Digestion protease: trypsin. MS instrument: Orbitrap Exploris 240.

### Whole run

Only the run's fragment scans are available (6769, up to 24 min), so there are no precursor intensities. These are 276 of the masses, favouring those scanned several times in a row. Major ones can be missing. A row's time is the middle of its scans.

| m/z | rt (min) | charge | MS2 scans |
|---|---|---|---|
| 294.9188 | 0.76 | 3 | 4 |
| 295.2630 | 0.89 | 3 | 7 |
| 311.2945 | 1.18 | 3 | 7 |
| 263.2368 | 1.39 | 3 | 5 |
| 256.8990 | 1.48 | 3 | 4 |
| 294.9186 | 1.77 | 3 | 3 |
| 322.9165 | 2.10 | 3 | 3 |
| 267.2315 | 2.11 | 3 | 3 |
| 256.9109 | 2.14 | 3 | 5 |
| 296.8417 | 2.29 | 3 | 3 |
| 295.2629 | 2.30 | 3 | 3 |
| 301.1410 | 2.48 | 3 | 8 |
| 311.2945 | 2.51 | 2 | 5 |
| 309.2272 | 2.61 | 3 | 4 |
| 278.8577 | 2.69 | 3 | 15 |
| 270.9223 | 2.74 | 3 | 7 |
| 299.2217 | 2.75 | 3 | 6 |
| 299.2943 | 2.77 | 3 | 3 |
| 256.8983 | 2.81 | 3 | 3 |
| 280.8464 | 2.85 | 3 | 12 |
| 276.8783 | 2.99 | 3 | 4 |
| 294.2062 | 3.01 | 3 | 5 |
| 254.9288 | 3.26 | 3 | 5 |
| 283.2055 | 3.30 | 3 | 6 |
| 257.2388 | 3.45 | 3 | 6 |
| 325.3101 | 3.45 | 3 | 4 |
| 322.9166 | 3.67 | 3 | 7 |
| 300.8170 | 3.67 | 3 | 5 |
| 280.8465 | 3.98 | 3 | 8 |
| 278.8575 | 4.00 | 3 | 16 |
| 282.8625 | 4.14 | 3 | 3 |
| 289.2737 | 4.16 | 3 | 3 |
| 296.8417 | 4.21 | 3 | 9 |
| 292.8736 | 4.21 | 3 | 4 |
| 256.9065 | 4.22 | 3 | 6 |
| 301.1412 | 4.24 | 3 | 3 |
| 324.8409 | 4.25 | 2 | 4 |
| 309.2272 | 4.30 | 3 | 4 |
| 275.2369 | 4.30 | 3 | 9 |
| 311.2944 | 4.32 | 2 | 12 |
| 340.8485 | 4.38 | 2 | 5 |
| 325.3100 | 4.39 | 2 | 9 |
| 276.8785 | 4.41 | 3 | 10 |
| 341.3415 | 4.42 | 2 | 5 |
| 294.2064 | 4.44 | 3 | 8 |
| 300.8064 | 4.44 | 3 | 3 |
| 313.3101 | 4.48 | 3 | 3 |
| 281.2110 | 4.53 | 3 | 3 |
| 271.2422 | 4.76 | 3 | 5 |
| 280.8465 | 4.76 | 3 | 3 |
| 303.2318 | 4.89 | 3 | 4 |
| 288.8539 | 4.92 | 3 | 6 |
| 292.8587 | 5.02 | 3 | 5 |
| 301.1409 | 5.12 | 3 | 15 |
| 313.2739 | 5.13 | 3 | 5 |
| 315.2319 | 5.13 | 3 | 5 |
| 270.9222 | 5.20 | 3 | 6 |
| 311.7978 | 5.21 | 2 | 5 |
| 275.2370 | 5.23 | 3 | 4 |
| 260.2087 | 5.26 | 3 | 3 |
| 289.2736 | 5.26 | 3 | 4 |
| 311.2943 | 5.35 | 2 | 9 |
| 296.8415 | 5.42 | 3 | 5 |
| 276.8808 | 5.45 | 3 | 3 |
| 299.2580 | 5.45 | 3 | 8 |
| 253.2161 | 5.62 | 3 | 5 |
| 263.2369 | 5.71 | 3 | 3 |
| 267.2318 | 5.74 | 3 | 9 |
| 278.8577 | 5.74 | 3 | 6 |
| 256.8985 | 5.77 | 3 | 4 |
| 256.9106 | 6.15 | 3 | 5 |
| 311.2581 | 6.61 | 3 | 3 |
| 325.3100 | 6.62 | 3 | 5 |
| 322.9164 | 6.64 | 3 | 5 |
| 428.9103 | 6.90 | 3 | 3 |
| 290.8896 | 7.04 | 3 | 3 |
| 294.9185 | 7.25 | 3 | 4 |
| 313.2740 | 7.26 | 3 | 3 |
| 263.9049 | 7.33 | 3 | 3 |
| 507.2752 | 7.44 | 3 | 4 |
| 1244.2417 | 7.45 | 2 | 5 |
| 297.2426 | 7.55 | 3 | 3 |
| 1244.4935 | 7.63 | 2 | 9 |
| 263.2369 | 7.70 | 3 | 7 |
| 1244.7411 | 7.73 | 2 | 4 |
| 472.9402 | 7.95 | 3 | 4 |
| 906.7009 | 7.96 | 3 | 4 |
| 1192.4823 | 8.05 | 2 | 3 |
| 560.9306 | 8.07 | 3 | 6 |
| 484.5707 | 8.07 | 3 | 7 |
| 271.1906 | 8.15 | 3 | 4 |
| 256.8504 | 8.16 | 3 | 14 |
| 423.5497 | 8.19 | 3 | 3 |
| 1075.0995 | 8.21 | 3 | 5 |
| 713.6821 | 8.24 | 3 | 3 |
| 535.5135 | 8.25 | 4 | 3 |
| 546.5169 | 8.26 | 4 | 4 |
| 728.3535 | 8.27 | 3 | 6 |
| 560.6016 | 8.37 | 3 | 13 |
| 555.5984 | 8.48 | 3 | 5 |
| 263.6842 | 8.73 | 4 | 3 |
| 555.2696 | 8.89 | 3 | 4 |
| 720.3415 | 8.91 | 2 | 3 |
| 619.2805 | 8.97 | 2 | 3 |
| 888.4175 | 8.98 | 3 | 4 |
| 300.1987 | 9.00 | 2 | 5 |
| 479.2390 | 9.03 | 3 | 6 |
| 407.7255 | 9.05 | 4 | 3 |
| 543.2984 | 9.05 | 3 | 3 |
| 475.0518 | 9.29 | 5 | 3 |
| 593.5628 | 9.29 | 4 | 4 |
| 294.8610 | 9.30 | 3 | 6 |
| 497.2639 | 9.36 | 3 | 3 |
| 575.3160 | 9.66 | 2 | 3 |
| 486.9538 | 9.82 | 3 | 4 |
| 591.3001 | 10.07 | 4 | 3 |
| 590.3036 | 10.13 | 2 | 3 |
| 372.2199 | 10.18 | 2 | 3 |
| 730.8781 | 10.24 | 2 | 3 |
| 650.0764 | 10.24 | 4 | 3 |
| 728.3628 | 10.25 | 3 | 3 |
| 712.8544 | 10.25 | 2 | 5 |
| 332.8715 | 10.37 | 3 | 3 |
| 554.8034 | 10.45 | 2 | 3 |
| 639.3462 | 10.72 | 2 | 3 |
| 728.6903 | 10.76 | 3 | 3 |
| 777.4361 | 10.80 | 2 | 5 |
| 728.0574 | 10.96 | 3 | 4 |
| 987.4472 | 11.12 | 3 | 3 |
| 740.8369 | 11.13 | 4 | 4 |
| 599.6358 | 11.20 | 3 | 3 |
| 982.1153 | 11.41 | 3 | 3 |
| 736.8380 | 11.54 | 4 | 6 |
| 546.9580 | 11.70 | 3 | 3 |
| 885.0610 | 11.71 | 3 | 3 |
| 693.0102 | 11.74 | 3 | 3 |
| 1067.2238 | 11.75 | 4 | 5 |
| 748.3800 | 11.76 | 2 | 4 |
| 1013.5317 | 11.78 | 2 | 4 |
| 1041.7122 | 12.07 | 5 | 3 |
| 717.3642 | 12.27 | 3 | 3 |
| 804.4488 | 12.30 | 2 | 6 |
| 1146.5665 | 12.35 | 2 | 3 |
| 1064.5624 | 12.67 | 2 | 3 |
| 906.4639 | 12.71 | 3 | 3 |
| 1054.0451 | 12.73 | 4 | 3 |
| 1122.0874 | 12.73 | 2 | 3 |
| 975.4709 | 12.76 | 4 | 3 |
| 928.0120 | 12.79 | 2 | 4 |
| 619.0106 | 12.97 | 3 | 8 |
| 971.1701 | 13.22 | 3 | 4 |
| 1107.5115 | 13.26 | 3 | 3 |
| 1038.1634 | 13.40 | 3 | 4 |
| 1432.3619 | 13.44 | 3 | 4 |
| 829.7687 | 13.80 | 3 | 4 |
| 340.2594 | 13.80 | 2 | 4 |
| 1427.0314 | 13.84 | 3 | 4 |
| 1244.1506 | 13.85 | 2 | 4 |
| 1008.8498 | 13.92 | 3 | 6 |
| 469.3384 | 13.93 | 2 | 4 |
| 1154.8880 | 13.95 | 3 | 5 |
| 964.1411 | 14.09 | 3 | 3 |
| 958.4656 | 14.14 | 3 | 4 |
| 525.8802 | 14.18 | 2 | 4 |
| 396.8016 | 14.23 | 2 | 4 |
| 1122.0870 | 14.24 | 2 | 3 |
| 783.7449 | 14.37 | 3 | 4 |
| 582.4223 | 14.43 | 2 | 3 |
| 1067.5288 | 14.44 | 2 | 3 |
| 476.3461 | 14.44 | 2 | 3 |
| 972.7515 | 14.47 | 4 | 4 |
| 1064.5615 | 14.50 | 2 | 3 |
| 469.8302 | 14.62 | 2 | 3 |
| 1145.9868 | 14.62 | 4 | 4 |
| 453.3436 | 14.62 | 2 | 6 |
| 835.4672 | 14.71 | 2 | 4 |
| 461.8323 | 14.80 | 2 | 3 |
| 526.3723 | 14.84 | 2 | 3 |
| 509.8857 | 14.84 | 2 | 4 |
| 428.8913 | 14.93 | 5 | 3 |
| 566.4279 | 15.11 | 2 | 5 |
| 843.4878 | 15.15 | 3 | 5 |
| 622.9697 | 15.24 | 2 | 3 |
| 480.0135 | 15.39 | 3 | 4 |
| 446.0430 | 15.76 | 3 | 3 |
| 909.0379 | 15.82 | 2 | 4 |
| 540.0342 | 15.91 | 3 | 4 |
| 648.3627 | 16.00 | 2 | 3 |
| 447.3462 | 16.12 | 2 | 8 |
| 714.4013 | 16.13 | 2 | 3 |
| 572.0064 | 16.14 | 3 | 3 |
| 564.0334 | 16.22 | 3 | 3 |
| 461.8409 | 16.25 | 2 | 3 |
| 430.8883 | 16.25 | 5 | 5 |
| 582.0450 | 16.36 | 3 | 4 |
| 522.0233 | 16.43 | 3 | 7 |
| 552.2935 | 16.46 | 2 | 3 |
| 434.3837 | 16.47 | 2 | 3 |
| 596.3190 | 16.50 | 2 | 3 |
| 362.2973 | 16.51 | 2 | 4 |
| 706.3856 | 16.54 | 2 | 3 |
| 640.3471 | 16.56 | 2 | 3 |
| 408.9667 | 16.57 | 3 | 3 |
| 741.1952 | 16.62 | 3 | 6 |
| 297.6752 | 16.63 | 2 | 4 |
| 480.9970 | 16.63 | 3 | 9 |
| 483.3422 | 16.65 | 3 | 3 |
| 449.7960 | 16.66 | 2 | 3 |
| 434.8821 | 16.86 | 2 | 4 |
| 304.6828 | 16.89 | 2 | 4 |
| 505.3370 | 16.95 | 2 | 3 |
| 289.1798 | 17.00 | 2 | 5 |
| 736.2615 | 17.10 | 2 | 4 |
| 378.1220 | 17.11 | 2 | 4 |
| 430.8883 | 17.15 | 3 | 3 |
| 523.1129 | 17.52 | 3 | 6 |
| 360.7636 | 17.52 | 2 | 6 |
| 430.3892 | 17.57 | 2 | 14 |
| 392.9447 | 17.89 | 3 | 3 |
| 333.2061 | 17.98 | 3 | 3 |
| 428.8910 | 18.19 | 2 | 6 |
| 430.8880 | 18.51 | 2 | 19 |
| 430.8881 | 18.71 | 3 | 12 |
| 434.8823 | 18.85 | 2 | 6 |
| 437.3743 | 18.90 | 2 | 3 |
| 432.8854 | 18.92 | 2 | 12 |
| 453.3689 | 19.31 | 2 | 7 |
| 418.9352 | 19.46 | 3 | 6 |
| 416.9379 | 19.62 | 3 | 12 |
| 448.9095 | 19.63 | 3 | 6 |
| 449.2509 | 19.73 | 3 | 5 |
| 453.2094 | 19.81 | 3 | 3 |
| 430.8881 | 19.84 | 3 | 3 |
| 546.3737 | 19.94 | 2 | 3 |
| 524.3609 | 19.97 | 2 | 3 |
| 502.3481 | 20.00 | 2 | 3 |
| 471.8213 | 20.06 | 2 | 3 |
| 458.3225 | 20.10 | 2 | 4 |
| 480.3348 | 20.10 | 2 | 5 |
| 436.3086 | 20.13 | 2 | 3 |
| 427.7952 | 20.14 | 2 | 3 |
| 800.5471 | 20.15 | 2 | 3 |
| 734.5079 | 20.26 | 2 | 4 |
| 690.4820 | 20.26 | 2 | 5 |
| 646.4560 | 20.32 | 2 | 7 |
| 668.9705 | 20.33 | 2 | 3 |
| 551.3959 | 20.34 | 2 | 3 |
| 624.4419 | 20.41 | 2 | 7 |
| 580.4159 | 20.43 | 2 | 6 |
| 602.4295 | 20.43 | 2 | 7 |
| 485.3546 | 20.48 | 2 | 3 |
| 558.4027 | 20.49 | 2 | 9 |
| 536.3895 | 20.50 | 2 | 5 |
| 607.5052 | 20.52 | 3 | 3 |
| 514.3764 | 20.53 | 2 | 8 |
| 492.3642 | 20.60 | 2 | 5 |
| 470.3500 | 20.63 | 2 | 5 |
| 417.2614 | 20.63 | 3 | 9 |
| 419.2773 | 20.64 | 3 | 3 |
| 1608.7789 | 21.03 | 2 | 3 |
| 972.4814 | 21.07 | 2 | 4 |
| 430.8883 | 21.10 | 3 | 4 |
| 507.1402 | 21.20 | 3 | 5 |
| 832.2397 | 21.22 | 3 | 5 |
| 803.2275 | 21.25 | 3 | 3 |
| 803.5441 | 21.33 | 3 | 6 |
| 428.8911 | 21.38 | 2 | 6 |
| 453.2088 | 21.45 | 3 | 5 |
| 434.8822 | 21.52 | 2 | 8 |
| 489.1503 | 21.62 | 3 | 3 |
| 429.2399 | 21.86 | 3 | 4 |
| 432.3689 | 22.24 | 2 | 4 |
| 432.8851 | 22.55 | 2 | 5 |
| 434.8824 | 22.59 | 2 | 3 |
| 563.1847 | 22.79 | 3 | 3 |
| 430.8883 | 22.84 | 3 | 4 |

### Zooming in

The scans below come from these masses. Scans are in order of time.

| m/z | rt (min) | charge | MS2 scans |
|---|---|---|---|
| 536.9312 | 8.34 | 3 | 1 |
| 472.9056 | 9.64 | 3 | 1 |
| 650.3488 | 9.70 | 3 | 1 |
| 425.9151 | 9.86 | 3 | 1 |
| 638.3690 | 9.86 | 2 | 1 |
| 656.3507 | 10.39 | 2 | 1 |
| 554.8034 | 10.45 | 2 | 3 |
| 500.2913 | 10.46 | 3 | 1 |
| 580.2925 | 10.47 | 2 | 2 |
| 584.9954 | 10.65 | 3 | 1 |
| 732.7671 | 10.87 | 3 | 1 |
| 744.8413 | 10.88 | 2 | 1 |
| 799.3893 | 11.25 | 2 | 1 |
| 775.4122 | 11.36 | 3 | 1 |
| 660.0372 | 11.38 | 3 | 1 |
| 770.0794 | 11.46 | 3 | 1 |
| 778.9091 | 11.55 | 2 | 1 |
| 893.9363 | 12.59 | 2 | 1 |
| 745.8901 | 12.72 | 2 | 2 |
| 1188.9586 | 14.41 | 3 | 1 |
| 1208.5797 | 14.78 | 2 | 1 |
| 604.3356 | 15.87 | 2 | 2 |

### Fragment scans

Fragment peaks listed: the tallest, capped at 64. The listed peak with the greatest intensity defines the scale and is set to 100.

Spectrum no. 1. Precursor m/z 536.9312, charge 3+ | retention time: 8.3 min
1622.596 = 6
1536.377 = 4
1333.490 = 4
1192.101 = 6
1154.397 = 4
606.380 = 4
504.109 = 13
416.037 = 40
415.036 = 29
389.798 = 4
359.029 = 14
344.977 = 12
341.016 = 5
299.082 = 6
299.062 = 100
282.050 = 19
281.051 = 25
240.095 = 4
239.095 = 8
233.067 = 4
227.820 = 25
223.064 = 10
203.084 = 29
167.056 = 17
Match: unidentified

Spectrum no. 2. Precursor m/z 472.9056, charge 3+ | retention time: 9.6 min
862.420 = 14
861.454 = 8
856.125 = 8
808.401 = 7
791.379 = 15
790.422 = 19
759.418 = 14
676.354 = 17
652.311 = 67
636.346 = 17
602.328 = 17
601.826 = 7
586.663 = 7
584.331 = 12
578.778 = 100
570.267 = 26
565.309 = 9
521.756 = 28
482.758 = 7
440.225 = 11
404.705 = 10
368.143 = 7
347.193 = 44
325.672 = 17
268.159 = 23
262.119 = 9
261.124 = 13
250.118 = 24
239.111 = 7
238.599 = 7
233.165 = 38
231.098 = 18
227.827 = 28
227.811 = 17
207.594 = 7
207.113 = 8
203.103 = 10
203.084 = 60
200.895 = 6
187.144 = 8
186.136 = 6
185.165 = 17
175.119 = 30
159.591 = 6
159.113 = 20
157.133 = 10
Match: LFNYADAQRYR
Probability correct: 99%
Peak assignments: y9^2+ (578.778); y10^2+ (652.311); y5^2+ (347.193); a2 (233.165); y1 (175.119); y8^2+ (521.756); y9-17^2+ (570.267); y5-17 (676.354); y6-17 (791.379); y7-17 (862.420); y7^2+ (440.225); y6^2+ (404.705); internal-FN (262.119); y6 (808.401)

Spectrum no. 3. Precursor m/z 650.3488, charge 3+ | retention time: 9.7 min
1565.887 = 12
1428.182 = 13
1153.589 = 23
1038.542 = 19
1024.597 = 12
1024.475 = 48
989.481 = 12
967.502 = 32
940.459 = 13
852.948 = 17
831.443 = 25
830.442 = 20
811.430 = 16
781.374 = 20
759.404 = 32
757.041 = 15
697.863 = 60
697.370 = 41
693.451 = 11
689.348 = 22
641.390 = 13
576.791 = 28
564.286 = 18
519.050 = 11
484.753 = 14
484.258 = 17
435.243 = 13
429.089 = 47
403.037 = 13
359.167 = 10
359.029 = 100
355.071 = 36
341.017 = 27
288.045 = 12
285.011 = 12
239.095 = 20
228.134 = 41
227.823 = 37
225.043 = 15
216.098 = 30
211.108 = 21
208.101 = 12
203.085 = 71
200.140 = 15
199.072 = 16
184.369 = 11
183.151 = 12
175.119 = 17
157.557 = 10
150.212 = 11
Match: INTNIGALNAHANSVVNAR
Probability correct: 90%
Peak assignments: y14^2+ (697.370); b2 (228.134); y7 (759.404); y9 (967.502); y11^2+ (576.791); b2-17 (211.108); y8 (830.442); y10 (1038.542); y1 (175.119); y17-17^2+ (852.948); y9^2+ (484.258); a2 (200.140)

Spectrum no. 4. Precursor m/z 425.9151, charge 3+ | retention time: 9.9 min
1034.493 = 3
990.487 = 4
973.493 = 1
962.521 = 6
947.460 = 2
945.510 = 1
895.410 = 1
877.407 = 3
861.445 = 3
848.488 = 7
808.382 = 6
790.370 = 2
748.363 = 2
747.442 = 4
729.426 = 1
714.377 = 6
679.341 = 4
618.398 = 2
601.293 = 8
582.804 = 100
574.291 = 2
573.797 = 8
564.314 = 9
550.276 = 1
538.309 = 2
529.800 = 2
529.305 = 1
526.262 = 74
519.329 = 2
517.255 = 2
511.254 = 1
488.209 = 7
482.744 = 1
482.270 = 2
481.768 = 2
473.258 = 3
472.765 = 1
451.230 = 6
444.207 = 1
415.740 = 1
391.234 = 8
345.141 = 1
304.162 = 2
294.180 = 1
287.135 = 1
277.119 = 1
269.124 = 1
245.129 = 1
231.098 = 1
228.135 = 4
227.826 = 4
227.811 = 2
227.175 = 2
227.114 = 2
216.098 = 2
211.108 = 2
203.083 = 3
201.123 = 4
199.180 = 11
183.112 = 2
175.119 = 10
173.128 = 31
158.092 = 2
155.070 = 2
Match: SLINTEVKPFK
Probability correct: 99%
Peak assignments: a2 (173.128); y3 (391.234); y7 (848.488); y8 (962.521); b2 (201.123); y6 (747.442); y8-17^2+ (473.258); y5 (618.398); y9^2+ (538.309); y4 (519.329); y8^2+ isotope (482.270); y8^2+ (481.768); b2-18 (183.112); y9-17^2+ (529.800); y2 (294.180); internal-NTE (345.141); internal-NTEV (444.207); y8-17 (945.510); y7-18^2+ (415.740); y8-18^2+ (472.765); y6-18 (729.426)
Probably co-isolated: ILSREDIFER (3+, m/z 426.57): y1 (175.119); b2 (227.175); y2 (304.162); y3 (451.230); y4 (564.314); y5 (679.341); b6 (714.377); y6 (808.382)

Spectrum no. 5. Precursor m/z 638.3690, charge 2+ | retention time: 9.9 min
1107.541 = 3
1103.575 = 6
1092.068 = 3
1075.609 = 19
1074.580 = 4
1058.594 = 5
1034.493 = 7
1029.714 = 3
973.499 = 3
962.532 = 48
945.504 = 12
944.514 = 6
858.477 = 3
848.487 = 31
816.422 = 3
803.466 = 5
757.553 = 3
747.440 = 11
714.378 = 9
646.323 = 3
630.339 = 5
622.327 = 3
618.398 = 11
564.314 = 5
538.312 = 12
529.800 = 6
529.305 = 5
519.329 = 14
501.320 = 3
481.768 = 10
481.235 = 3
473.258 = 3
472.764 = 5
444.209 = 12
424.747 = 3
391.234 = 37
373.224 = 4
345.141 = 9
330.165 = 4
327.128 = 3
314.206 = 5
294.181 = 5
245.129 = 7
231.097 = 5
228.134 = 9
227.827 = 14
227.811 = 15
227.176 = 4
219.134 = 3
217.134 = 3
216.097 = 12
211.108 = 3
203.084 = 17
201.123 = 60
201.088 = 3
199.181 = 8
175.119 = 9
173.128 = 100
The same neutral mass as scan 4, at another charge and at about the same time. Shared peaks include that scan's y3, y4, y5, y6, y7, y8, y8^2+ and y9^2+.
Match: SLINTEVKPFK
Probability correct: 99%
Peak assignments: a2 (173.128); b2 (201.123); y8 (962.532); y3 (391.234); y7 (848.487); y9 (1075.609); y4 (519.329); internal-NTEV (444.209); internal-NT (216.097); y8-17 (945.504); y9^2+ (538.312); y6 (747.440); y5 (618.398); y8^2+ (481.768); internal-IN (228.134); internal-NTE (345.141); internal-LI-28 (199.181); internal-PF (245.129); y9-17^2+ (529.800); y8-18 (944.514); y8-18^2+ (472.764); y9-17 (1058.594); internal-TE (231.097); y2 (294.181); b3 (314.206); internal-TEV (330.165); y3-18 (373.224); internal-LI (227.176); y4-18 (501.320); internal-NTE-18 (327.128); internal-PF-28 (217.134); y8-17^2+ (473.258); y7^2+ (424.747)

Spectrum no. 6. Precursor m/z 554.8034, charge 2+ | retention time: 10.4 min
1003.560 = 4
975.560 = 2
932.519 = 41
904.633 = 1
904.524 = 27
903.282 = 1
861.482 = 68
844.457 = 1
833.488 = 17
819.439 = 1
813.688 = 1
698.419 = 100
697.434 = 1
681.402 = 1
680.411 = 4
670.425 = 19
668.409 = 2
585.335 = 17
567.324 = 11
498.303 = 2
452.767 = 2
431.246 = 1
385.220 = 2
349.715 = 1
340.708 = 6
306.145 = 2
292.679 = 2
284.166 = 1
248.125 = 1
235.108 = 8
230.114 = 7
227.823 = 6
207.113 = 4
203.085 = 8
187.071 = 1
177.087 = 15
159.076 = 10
Match: RVEISIYAAS
Probability correct: 99%
Peak assignments: b6 (698.419); b7 (861.482); b8 (932.519); a8 (904.524); a6 (670.425); b5 (585.335); a7 (833.488); y2 (177.087); b5-18 (567.324); y2-18 (159.076); internal-YA (235.108); y3-18 (230.114); b6-18^2+ (340.708); internal-YA-28 (207.113); b6-18 (680.411); b9 (1003.560); a9 (975.560); internal-YAA (306.145); b3 (385.220); b4 (498.303); b5-18^2+ (284.166); b7-17 (844.457); b7^2+ (431.246); b6^2+ (349.715); y3 (248.125)

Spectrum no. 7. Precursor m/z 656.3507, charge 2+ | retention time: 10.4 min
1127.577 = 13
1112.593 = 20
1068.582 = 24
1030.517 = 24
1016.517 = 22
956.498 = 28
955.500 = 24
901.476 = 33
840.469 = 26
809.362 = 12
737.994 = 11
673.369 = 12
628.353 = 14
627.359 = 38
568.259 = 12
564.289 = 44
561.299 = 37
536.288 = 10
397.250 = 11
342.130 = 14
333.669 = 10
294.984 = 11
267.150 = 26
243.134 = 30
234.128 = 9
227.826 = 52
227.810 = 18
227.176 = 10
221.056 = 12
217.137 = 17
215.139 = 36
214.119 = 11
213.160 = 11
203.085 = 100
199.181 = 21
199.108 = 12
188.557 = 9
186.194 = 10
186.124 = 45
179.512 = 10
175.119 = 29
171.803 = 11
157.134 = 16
Match: IAPEDLEQLQR
Probability correct: 85%
Peak assignments: y9^2+ (564.289); y7 (901.476); y1 (175.119); y8 (1030.517); a2 (157.134); y9 (1127.577); y5 (673.369)

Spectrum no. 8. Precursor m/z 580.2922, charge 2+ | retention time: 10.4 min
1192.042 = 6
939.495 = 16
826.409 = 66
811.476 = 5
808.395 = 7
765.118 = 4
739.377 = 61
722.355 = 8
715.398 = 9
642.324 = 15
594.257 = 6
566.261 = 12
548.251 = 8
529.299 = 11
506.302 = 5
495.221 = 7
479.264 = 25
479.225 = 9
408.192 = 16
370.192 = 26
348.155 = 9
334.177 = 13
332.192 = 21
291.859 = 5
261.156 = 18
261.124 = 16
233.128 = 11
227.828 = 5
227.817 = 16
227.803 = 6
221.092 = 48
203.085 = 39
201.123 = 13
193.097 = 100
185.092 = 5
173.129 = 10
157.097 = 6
Match: GYISPYFANK
Probability correct: 99%
Peak assignments: a2 (193.097); y7 (826.409); y6 (739.377); b2 (221.092); b2-18 (203.085); y6^2+ (370.192); y4 (479.264); y3 (332.192); y2 (261.156); internal-PY (261.124); y8 (939.495); internal-PYF (408.192); y5 (642.324); b3 (334.177); internal-IS (201.123); internal-PY-28 (233.128); internal-IS-28 (173.129); internal-SPY (348.155); y6-17 (722.355); internal-SPYF (495.221); y7-18 (808.395); internal-SP-28 (157.097); internal-SP (185.092)

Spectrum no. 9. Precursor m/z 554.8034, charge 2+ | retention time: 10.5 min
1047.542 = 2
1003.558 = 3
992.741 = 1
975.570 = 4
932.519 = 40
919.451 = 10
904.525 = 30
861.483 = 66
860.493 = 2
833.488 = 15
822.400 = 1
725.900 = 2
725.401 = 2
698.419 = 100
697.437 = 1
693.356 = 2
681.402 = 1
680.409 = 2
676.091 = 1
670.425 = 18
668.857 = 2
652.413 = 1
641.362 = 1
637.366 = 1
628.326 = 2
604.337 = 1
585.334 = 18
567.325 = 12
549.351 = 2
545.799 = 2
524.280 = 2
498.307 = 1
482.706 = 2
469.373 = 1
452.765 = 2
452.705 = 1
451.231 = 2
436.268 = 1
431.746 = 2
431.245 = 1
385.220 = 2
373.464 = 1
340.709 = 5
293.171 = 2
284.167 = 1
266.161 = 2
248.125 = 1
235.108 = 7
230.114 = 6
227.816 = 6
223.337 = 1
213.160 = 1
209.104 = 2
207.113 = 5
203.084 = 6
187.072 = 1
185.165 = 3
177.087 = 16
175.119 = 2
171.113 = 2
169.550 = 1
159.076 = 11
The same precursor as scan 6 and at about the same time. Recurring here: that scan's b5, b6, b7, b7^2+, b8, b9, y2 and y3.
Match: RVEISIYAAS
Probability correct: 99%
Peak assignments: b6 (698.419); b7 (861.483); b8 (932.519); a8 (904.525); a6 (670.425); b5 (585.334); y2 (177.087); a7 (833.488); b5-18 (567.325); y2-18 (159.076); internal-YA (235.108); y3-18 (230.114); b6-18^2+ (340.709); internal-YA-28 (207.113); a9 (975.570); b9 (1003.558); b3 (385.220); prec-18^2+ (545.799); b6-18 (680.409); b5^2+ (293.171); b5-18^2+ (284.167); y3 (248.125); b7^2+ (431.245); b4 (498.307)

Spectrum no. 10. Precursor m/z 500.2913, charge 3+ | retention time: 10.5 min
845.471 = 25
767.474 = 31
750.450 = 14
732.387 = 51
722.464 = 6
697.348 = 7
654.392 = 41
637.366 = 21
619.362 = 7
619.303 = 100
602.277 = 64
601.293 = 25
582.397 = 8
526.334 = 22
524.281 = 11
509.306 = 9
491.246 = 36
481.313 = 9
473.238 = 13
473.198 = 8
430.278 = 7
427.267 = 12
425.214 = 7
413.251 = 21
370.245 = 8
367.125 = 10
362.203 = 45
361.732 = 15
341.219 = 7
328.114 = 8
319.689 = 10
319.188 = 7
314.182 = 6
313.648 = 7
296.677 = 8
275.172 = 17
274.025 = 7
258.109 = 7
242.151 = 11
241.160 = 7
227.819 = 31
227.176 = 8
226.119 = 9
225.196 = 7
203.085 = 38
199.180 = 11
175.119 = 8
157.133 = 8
Match: ANKVLQLIQESGAK
Probability correct: 99%
Peak assignments: y6 (619.303); y6-17 (602.277); y7 (732.387); y4 (362.203); b6 (654.392); y5 (491.246); b7 (767.474); y6-18 (601.293); y8 (845.471); b5 (526.334); b4 (413.251); b6-17 (637.366); y3 (275.172); b7-17 (750.450); y5-18 (473.238); internal-LQ (242.151); internal-LI-28 (199.180); b5-17 (509.306); internal-LI (227.176); internal-VLQ (341.219); internal-QE (258.109); b6-17^2+ (319.188); b3 (314.182)

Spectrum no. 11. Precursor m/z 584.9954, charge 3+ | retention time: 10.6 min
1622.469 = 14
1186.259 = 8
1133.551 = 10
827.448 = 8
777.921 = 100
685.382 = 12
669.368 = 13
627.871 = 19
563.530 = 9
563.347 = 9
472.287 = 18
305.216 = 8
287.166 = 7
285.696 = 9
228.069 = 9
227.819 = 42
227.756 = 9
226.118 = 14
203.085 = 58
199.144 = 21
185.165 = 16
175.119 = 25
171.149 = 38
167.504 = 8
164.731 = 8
Match: VVGQDEAVVAVANAVRR
Probability correct: 90%
Peak assignments: y15^2+ (777.921); a2 (171.149); y1 (175.119); b2 (199.144); y12^2+ (627.871); y13^2+ (685.382); y11^2+ (563.347); y16^2+ (827.448)

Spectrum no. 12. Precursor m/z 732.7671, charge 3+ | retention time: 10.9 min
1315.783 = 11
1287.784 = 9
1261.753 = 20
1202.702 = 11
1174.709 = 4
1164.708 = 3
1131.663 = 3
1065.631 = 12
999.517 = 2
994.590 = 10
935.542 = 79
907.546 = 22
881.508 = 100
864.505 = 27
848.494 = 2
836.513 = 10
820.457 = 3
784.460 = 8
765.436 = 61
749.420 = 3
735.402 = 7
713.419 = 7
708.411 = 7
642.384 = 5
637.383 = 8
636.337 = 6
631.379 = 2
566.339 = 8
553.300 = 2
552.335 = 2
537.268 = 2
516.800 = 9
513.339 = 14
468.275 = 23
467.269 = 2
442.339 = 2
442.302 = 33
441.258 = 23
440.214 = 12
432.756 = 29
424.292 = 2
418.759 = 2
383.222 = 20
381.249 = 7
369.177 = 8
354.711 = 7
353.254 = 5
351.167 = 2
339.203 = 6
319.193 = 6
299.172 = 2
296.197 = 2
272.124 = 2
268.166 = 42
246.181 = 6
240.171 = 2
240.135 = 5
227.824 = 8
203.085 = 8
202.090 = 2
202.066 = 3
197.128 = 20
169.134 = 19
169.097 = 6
Match: RNPVVAAGVAPVALPAAEAPVVK
Probability correct: 99%
Peak assignments: y9 (881.508); b10 (935.542); b8 (765.436); internal-VAP (268.166); y4 (442.302); b9^2+ (432.756); b9 (864.505); b10^2+ (468.275); y9^2+ (441.258); a10 (907.546); internal-PV (197.128); y13 (1261.753); b8^2+ (383.222); internal-PV-28 (169.134); y5 (513.339); internal-PAAEA (440.214); y11 (1065.631); b14 (1315.783); b13 (1202.702); a9 (836.513); y10 (994.590); a14 (1287.784); b11^2+ (516.800); y8 (784.460); b5 (566.339); internal-PAAE (369.177); b6 (637.383); y7 (713.419); internal-PVAL (381.249); b7^2+ (354.711); b7 (708.411); internal-AP (169.097); internal-APVA (339.203); b6^2+ (319.193); y2 (246.181); y6 (642.384); internal-PAA (240.135); a13 (1174.709); y12 (1164.708); b12 (1131.663); internal-AAE (272.124); internal-PAAEAP (537.268); internal-PVV (296.197); y4-18 (424.292); y13^2+ (631.379); b4 (467.269); internal-VAAG (299.172)

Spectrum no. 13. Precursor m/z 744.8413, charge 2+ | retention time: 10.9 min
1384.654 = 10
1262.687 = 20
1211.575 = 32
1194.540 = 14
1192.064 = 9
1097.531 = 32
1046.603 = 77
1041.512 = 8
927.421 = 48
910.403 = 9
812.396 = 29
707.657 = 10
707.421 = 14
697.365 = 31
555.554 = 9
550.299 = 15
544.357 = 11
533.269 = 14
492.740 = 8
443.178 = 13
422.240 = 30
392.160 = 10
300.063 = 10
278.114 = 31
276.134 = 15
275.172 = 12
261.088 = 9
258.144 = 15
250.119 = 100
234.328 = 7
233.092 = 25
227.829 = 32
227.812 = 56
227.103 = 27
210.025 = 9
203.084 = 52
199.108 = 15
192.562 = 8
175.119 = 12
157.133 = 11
Match: NYNGIDDFQFQK
Probability correct: 99%
Peak assignments: a2 (250.119); y7 (927.421); y10 (1211.575); y9 (1097.531); b2 (278.114); y5 (697.365); y3 (422.240); y6 (812.396); y2-17 (258.144); internal-FQ (276.134); y4 (550.299); y10-17 (1194.540); y4-17 (533.269); y2 (275.172); b3 (392.160); b2-17 (261.088); y7-17 (910.403)

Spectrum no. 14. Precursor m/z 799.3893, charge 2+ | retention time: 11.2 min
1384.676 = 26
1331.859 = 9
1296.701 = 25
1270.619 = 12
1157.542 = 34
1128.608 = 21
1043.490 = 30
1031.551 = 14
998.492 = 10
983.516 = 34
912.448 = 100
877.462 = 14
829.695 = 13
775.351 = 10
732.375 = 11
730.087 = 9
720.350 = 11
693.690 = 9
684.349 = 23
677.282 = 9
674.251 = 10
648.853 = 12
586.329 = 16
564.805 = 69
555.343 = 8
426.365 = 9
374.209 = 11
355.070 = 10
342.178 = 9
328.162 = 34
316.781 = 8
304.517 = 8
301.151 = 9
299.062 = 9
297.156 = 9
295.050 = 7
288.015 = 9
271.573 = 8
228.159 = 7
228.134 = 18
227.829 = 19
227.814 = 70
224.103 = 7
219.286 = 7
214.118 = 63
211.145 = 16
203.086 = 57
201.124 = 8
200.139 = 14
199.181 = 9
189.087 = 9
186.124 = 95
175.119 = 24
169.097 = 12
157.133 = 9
Match: NVNLNMPMSSSYLK
Probability correct: 90%
Peak assignments: y8 (912.448); a2 (186.124); b2 (214.118); b3 (328.162); y10 (1157.542); y9 (1043.490); y6 (684.349); y11 (1270.619); internal-NLN (342.178)

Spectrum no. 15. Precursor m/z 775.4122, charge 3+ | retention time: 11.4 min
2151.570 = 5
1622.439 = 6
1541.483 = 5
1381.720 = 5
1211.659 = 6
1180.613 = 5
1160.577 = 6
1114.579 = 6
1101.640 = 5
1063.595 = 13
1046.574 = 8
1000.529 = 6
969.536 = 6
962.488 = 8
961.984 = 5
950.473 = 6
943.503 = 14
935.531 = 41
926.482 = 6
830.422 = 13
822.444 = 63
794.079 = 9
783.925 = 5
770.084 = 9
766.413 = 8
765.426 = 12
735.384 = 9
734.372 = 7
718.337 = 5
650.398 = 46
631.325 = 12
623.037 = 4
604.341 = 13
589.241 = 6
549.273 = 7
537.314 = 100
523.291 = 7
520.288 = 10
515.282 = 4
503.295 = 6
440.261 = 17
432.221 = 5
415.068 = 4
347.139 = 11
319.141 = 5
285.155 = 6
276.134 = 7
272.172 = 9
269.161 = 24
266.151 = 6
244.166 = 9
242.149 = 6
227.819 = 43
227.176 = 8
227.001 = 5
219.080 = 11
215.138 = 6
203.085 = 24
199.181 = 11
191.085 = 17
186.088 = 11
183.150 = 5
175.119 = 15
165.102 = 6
Match: M[Oxidation]AQQNKLLGNFQLGDIPPAPR
Probability correct: 99%
Peak assignments: y5 (537.314); y8 (822.444); y6 (650.398); y9 (935.531); y5^2+ (269.161); a2 (191.085); y4 (440.261); y1 (175.119); b8 (943.503); y10 (1063.595); b7 (830.422); y7 (765.426); b11^2+ (631.325); b3 (347.139); b2 (219.080); internal-LL-28 (199.181); y5-17 (520.288); y2 (272.172); internal-LL (227.176); y10-17 (1046.574); internal-FQ (276.134); b10-17^2+ (549.273); y10-18^2+ (523.291); b9 (1000.529); b5 (589.241); internal-QL (242.149); b10 (1114.579); b8-17 (926.482); internal-PPA (266.151); internal-LGN (285.155); y13 (1381.720); a3 (319.141); internal-LGNF (432.221)

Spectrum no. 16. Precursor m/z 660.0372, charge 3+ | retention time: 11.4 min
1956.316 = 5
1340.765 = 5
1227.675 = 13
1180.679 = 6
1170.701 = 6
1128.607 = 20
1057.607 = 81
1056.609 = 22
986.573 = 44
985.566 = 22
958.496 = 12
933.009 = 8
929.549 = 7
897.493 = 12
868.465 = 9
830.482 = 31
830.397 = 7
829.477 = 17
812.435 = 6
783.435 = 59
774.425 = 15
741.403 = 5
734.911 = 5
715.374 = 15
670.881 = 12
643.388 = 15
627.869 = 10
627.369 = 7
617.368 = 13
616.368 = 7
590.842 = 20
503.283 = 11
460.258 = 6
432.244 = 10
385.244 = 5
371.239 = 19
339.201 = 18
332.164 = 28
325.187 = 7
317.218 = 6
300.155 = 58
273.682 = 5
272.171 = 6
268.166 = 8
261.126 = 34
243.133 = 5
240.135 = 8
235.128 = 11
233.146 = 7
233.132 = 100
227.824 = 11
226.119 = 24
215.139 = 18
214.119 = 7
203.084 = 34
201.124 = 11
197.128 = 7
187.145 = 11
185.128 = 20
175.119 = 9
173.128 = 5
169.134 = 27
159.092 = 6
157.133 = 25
Match: LADIPQIVGIKDATGDVPR
Probability correct: 99%
Peak assignments: y15^2+ (783.435); b3 (300.155); a2 (157.133); y11 (1128.607); b2 (185.128); y3 (371.239); internal-IPQ (339.201); y15-18^2+ (774.425); y7 (715.374); y12 (1227.675); y13^2+ (670.881); y9 (958.496); y17^2+ (897.493); y4-17^2+ (235.128); y1 (175.119); y18^2+ (933.009); y8 (830.397); y2 (272.171); y14^2+ (734.911); y13 (1340.765)
Probably co-isolated: M[Oxidation]IAGVNVLADAVK (2+, m/z 658.87): b2 (261.126); y3 (317.218); b3 (332.164); y4 (432.244); y5 (503.283); y6 (616.368); y8 (829.477); y10 (985.566); y11 (1056.609)

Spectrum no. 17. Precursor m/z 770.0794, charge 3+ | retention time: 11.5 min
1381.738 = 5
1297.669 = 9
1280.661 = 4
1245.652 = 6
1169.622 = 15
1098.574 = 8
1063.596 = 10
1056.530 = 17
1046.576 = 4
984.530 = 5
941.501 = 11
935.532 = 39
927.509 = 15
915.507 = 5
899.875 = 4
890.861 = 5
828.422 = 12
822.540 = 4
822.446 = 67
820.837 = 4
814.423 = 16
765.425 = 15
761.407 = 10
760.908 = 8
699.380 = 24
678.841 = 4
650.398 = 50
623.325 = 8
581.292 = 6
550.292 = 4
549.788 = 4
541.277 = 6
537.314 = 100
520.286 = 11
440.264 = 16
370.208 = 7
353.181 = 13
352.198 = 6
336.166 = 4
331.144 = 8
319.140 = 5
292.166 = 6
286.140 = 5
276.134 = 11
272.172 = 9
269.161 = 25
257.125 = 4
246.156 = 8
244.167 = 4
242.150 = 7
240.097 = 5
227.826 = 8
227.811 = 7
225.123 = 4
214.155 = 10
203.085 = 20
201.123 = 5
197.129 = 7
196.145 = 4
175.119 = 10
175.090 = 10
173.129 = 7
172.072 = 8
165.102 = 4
Relative to scan 15, this peptide measures about 16.00 Da lighter. Recurring here: scan 15's y4, y5, y5^2+, y6, y7, y8, y9 and y10. Shifted by that mass: that scan's b2 to 203.085, b3 to 331.144, b7 to 814.423, b8 to 927.509, b9 to 984.530.
Match: MAQQNKLLGNFQLGDIPPAPR
Probability correct: 99%
Peak assignments: y5 (537.314); y8 (822.446); y6 (650.398); y9 (935.532); y5^2+ (269.161); b2 (203.085); y4 (440.264); b7 (814.423); b8 (927.509); y7 (765.425); y5-17 (520.286); internal-FQ (276.134); a2 (175.090); y1 (175.119); internal-QL-28 (214.155); y10 (1063.596); y2 (272.172); internal-GN (172.072); b3 (331.144); b11^2+ (623.325); b10 (1098.574); internal-QL (242.150); b10-17^2+ (541.277); b11 (1245.652); internal-LGD (286.140); internal-GNF (319.140); b9 (984.530); b12-17^2+ (678.841); internal-QQ (257.125); b10^2+ isotope (550.292); b10^2+ (549.788)

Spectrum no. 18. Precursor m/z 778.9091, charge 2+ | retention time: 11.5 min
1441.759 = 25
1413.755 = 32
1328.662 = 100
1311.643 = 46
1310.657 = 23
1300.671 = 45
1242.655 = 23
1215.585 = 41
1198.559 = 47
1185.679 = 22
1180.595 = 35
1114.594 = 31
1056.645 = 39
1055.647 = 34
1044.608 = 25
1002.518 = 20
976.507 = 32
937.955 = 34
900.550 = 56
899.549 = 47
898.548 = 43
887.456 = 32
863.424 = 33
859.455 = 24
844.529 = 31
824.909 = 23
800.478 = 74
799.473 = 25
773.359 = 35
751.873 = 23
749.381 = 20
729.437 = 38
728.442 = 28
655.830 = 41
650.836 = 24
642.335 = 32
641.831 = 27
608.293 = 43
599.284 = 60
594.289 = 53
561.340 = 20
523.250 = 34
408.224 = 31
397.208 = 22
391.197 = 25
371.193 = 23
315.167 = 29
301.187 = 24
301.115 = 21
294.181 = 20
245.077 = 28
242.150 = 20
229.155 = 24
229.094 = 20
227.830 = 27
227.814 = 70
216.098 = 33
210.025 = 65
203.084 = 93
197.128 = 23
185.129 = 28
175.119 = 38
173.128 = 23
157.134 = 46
Match: QSVQIAMRDEGLIP
Probability correct: 90%
Peak assignments: b12 (1328.662); b11-18^2+ (599.284); b11-17 (1198.559); b12-17 (1311.643); a12 (1300.671); b11^2+ (608.293); b12-18^2+ (655.830); b11 (1215.585); b2 (216.098); a13 (1413.755); y10 (1114.594); b3 (315.167); b13 (1441.759); y2 (229.155); y11 (1242.655); b12-18 (1310.657)
Probably co-isolated: AAVEEGVVAGGGVALVR (2+, m/z 777.44): y1 (175.119); b3 (242.150); b4 (371.193); y8 (728.442); y10 (898.548)

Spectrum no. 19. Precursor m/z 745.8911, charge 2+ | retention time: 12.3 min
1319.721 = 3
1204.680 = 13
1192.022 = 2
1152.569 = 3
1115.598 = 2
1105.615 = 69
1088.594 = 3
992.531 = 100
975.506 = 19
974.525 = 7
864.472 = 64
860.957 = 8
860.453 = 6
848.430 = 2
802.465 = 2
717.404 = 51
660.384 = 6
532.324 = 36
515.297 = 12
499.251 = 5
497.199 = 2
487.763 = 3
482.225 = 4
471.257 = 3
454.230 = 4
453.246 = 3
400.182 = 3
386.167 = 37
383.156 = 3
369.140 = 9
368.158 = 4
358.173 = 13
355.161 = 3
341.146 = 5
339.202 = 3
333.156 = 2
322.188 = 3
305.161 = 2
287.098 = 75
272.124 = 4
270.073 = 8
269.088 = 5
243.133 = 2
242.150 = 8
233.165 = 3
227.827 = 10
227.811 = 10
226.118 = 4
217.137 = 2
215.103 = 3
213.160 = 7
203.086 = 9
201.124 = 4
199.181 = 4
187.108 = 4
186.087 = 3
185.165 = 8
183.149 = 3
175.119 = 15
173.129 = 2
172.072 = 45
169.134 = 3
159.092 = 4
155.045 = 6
Match: NGDVIQFGQPLFR
Probability correct: 99%
Peak assignments: y8 (992.531); b3 (287.098); y9 (1105.615); y7 (864.472); y6 (717.404); b2 (172.072); b4 (386.167); y4 (532.324); y8-17 (975.506); y1 (175.119); y10 (1204.680); a4 (358.173); y4-17 (515.297); b4-17 (369.140); internal-VI-28 (185.165); b3-17 (270.073); internal-IQ (242.150); internal-VI (213.160); b2-17 (155.045); y5 (660.384); b3-18 (269.088); b5 (499.251); b5-17 (482.225); internal-GDV (272.124); b4-18 (368.158); internal-DV-28 (187.108); internal-QP (226.118); internal-GQ (186.087); a5 (471.257); internal-QPL (339.202); y11 (1319.721); y2 (322.188); b11-17 (1152.569); y9-17 (1088.594); internal-DV (215.103); y2-17 (305.161); internal-QFG (333.156)

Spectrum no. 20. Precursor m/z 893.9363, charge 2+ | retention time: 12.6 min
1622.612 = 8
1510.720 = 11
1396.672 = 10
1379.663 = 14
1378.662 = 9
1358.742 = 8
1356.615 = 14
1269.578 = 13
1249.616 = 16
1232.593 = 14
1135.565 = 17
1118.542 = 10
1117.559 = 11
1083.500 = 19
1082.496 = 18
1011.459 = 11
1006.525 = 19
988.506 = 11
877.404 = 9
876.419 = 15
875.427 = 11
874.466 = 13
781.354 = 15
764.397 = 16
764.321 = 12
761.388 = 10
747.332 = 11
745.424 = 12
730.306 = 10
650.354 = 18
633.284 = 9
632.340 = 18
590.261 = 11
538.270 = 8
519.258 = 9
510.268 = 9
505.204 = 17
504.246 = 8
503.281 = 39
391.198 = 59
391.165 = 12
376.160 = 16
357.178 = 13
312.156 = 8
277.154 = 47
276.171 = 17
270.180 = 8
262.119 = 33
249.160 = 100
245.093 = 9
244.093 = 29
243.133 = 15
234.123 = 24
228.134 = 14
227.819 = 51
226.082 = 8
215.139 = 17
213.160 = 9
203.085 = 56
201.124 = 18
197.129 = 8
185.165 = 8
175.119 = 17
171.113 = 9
Match: YLNFNEIENFKLEN
Probability correct: 99%
Peak assignments: a2 (249.160); b3 (391.198); b2 (277.154); y4 (503.281); internal-NF (262.119); y2-18 (244.093); internal-NF-28 (234.123); y8 (1006.525); y5-18 (632.340); y5 (650.354); internal-EI-28 (215.139); internal-NFNE (505.204); internal-FK (276.171); y9 (1135.565); y10 (1249.616); y6 (764.397); internal-NFN (376.160); b7-18 (876.419); b6 (781.354); internal-EI (243.133); internal-LN (228.134); y11-17 (1379.663); y10-17 (1232.593); y3-18 (357.178); b6-17 (764.321); internal-FNE (391.165); y7-18 (875.427); y8-18 (988.506); y9-18 (1117.559); y12 (1510.720); y9-17 (1118.542); y11 (1396.672); y11-18 (1378.662); b7-17 (877.404); internal-ENFK (519.258); internal-FNEI (504.246); b4 (538.270)

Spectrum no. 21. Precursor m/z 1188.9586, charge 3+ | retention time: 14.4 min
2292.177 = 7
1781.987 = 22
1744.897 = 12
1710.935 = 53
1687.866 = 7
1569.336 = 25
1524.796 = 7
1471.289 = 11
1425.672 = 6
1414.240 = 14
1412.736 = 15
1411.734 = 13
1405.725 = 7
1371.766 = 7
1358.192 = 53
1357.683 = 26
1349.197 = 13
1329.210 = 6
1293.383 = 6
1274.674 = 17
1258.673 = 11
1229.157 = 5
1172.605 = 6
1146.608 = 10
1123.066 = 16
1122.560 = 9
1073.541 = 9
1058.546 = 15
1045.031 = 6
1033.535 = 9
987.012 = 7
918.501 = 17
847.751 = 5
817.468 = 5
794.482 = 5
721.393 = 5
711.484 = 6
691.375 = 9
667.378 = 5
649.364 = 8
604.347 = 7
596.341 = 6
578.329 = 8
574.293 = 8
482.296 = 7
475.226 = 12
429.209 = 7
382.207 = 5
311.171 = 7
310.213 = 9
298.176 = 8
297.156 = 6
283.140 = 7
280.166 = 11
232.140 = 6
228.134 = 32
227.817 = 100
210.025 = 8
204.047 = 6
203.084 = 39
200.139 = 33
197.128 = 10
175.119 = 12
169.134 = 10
Match: NLSNPVLLGSNLVVGDLDGYLHQIDLNSGTTLGR
Probability correct: 99%
Peak assignments: y26^2+ isotope (1358.192); a2 (200.139); b2 (228.134); y26^2+ (1357.683); y9 (918.501); y12 (1274.674); y21^2+ isotope (1123.066); y13 isotope (1412.736); y27^2+ (1414.240); y13 (1411.734); y26-17^2+ (1349.197); y1 (175.119); y16 (1744.897); y11 (1146.608); y7 (691.375); y10 (1033.535); internal-PVL (310.213); y21^2+ (1122.560); y15 (1687.866); y27-17^2+ (1405.725); y14 (1524.796); b4 (429.209); y6 (604.347); y18^2+ (987.012); internal-NPV (311.171); y2 (232.140); b3-18 (297.156); b7-17 (721.393)

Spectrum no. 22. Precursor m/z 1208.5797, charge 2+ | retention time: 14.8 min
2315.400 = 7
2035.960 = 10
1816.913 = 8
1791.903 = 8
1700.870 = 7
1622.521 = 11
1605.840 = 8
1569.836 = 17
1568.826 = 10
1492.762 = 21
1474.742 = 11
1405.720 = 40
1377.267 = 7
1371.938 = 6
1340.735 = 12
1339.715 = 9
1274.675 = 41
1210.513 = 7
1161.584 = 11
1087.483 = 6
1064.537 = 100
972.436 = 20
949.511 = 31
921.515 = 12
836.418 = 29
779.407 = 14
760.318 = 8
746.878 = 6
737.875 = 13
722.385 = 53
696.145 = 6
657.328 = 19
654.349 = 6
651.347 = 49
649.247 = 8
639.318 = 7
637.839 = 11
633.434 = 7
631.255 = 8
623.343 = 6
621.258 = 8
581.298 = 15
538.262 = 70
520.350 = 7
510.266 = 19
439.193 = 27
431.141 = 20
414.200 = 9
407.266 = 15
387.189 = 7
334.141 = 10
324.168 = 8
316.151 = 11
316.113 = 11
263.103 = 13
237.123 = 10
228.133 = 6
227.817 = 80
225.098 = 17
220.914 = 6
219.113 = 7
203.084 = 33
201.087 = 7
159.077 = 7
Match: TGENSLDMTQFDELSDLLFIK
Probability correct: 90%
Peak assignments: y13 isotope (1569.836); y3 (407.266); y13 (1568.826); y11 (1339.715); y5 (633.434); y4 (520.350); b2 (159.077)

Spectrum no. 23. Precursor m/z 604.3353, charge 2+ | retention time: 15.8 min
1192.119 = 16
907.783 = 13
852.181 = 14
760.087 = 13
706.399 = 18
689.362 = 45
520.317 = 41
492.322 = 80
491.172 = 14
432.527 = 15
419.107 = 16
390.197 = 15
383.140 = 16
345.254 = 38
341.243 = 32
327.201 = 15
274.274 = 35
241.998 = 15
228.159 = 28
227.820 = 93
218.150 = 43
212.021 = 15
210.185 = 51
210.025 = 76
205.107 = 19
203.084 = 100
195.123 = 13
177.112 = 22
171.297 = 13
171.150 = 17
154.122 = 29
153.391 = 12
Match: not identified

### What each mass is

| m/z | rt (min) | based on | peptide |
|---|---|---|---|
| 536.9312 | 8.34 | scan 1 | not assigned |
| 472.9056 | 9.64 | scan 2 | LFNYADAQRYR |
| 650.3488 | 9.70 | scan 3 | INTNIGALNAHANSVVNAR |
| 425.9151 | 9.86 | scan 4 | SLINTEVKPFK |
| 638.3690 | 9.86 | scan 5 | SLINTEVKPFK |
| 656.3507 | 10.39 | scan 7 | IAPEDLEQLQR |
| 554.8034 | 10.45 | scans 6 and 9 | RVEISIYAAS |
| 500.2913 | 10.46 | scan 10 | ANKVLQLIQESGAK |
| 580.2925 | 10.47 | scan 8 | GYISPYFANK |
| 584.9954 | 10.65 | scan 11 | VVGQDEAVVAVANAVRR |
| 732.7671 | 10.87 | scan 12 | RNPVVAAGVAPVALPAAEAPVVK |
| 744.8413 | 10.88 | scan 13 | NYNGIDDFQFQK |
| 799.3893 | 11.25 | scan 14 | NVNLNMPMSSSYLK |
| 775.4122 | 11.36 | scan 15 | M[Oxidation]AQQNKLLGNFQLGDIPPAPR |
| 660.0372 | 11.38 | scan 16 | LADIPQIVGIKDATGDVPR |
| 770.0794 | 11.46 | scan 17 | MAQQNKLLGNFQLGDIPPAPR |
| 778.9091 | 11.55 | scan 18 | QSVQIAMRDEGLIP |
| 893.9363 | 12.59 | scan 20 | YLNFNEIENFKLEN |
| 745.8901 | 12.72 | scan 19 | NGDVIQFGQPLFR |
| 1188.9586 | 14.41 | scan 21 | NLSNPVLLGSNLVVGDLDGYLHQIDLNSGTTLGR |
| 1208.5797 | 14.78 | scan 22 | TGENSLDMTQFDELSDLLFIK |
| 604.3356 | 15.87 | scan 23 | not assigned |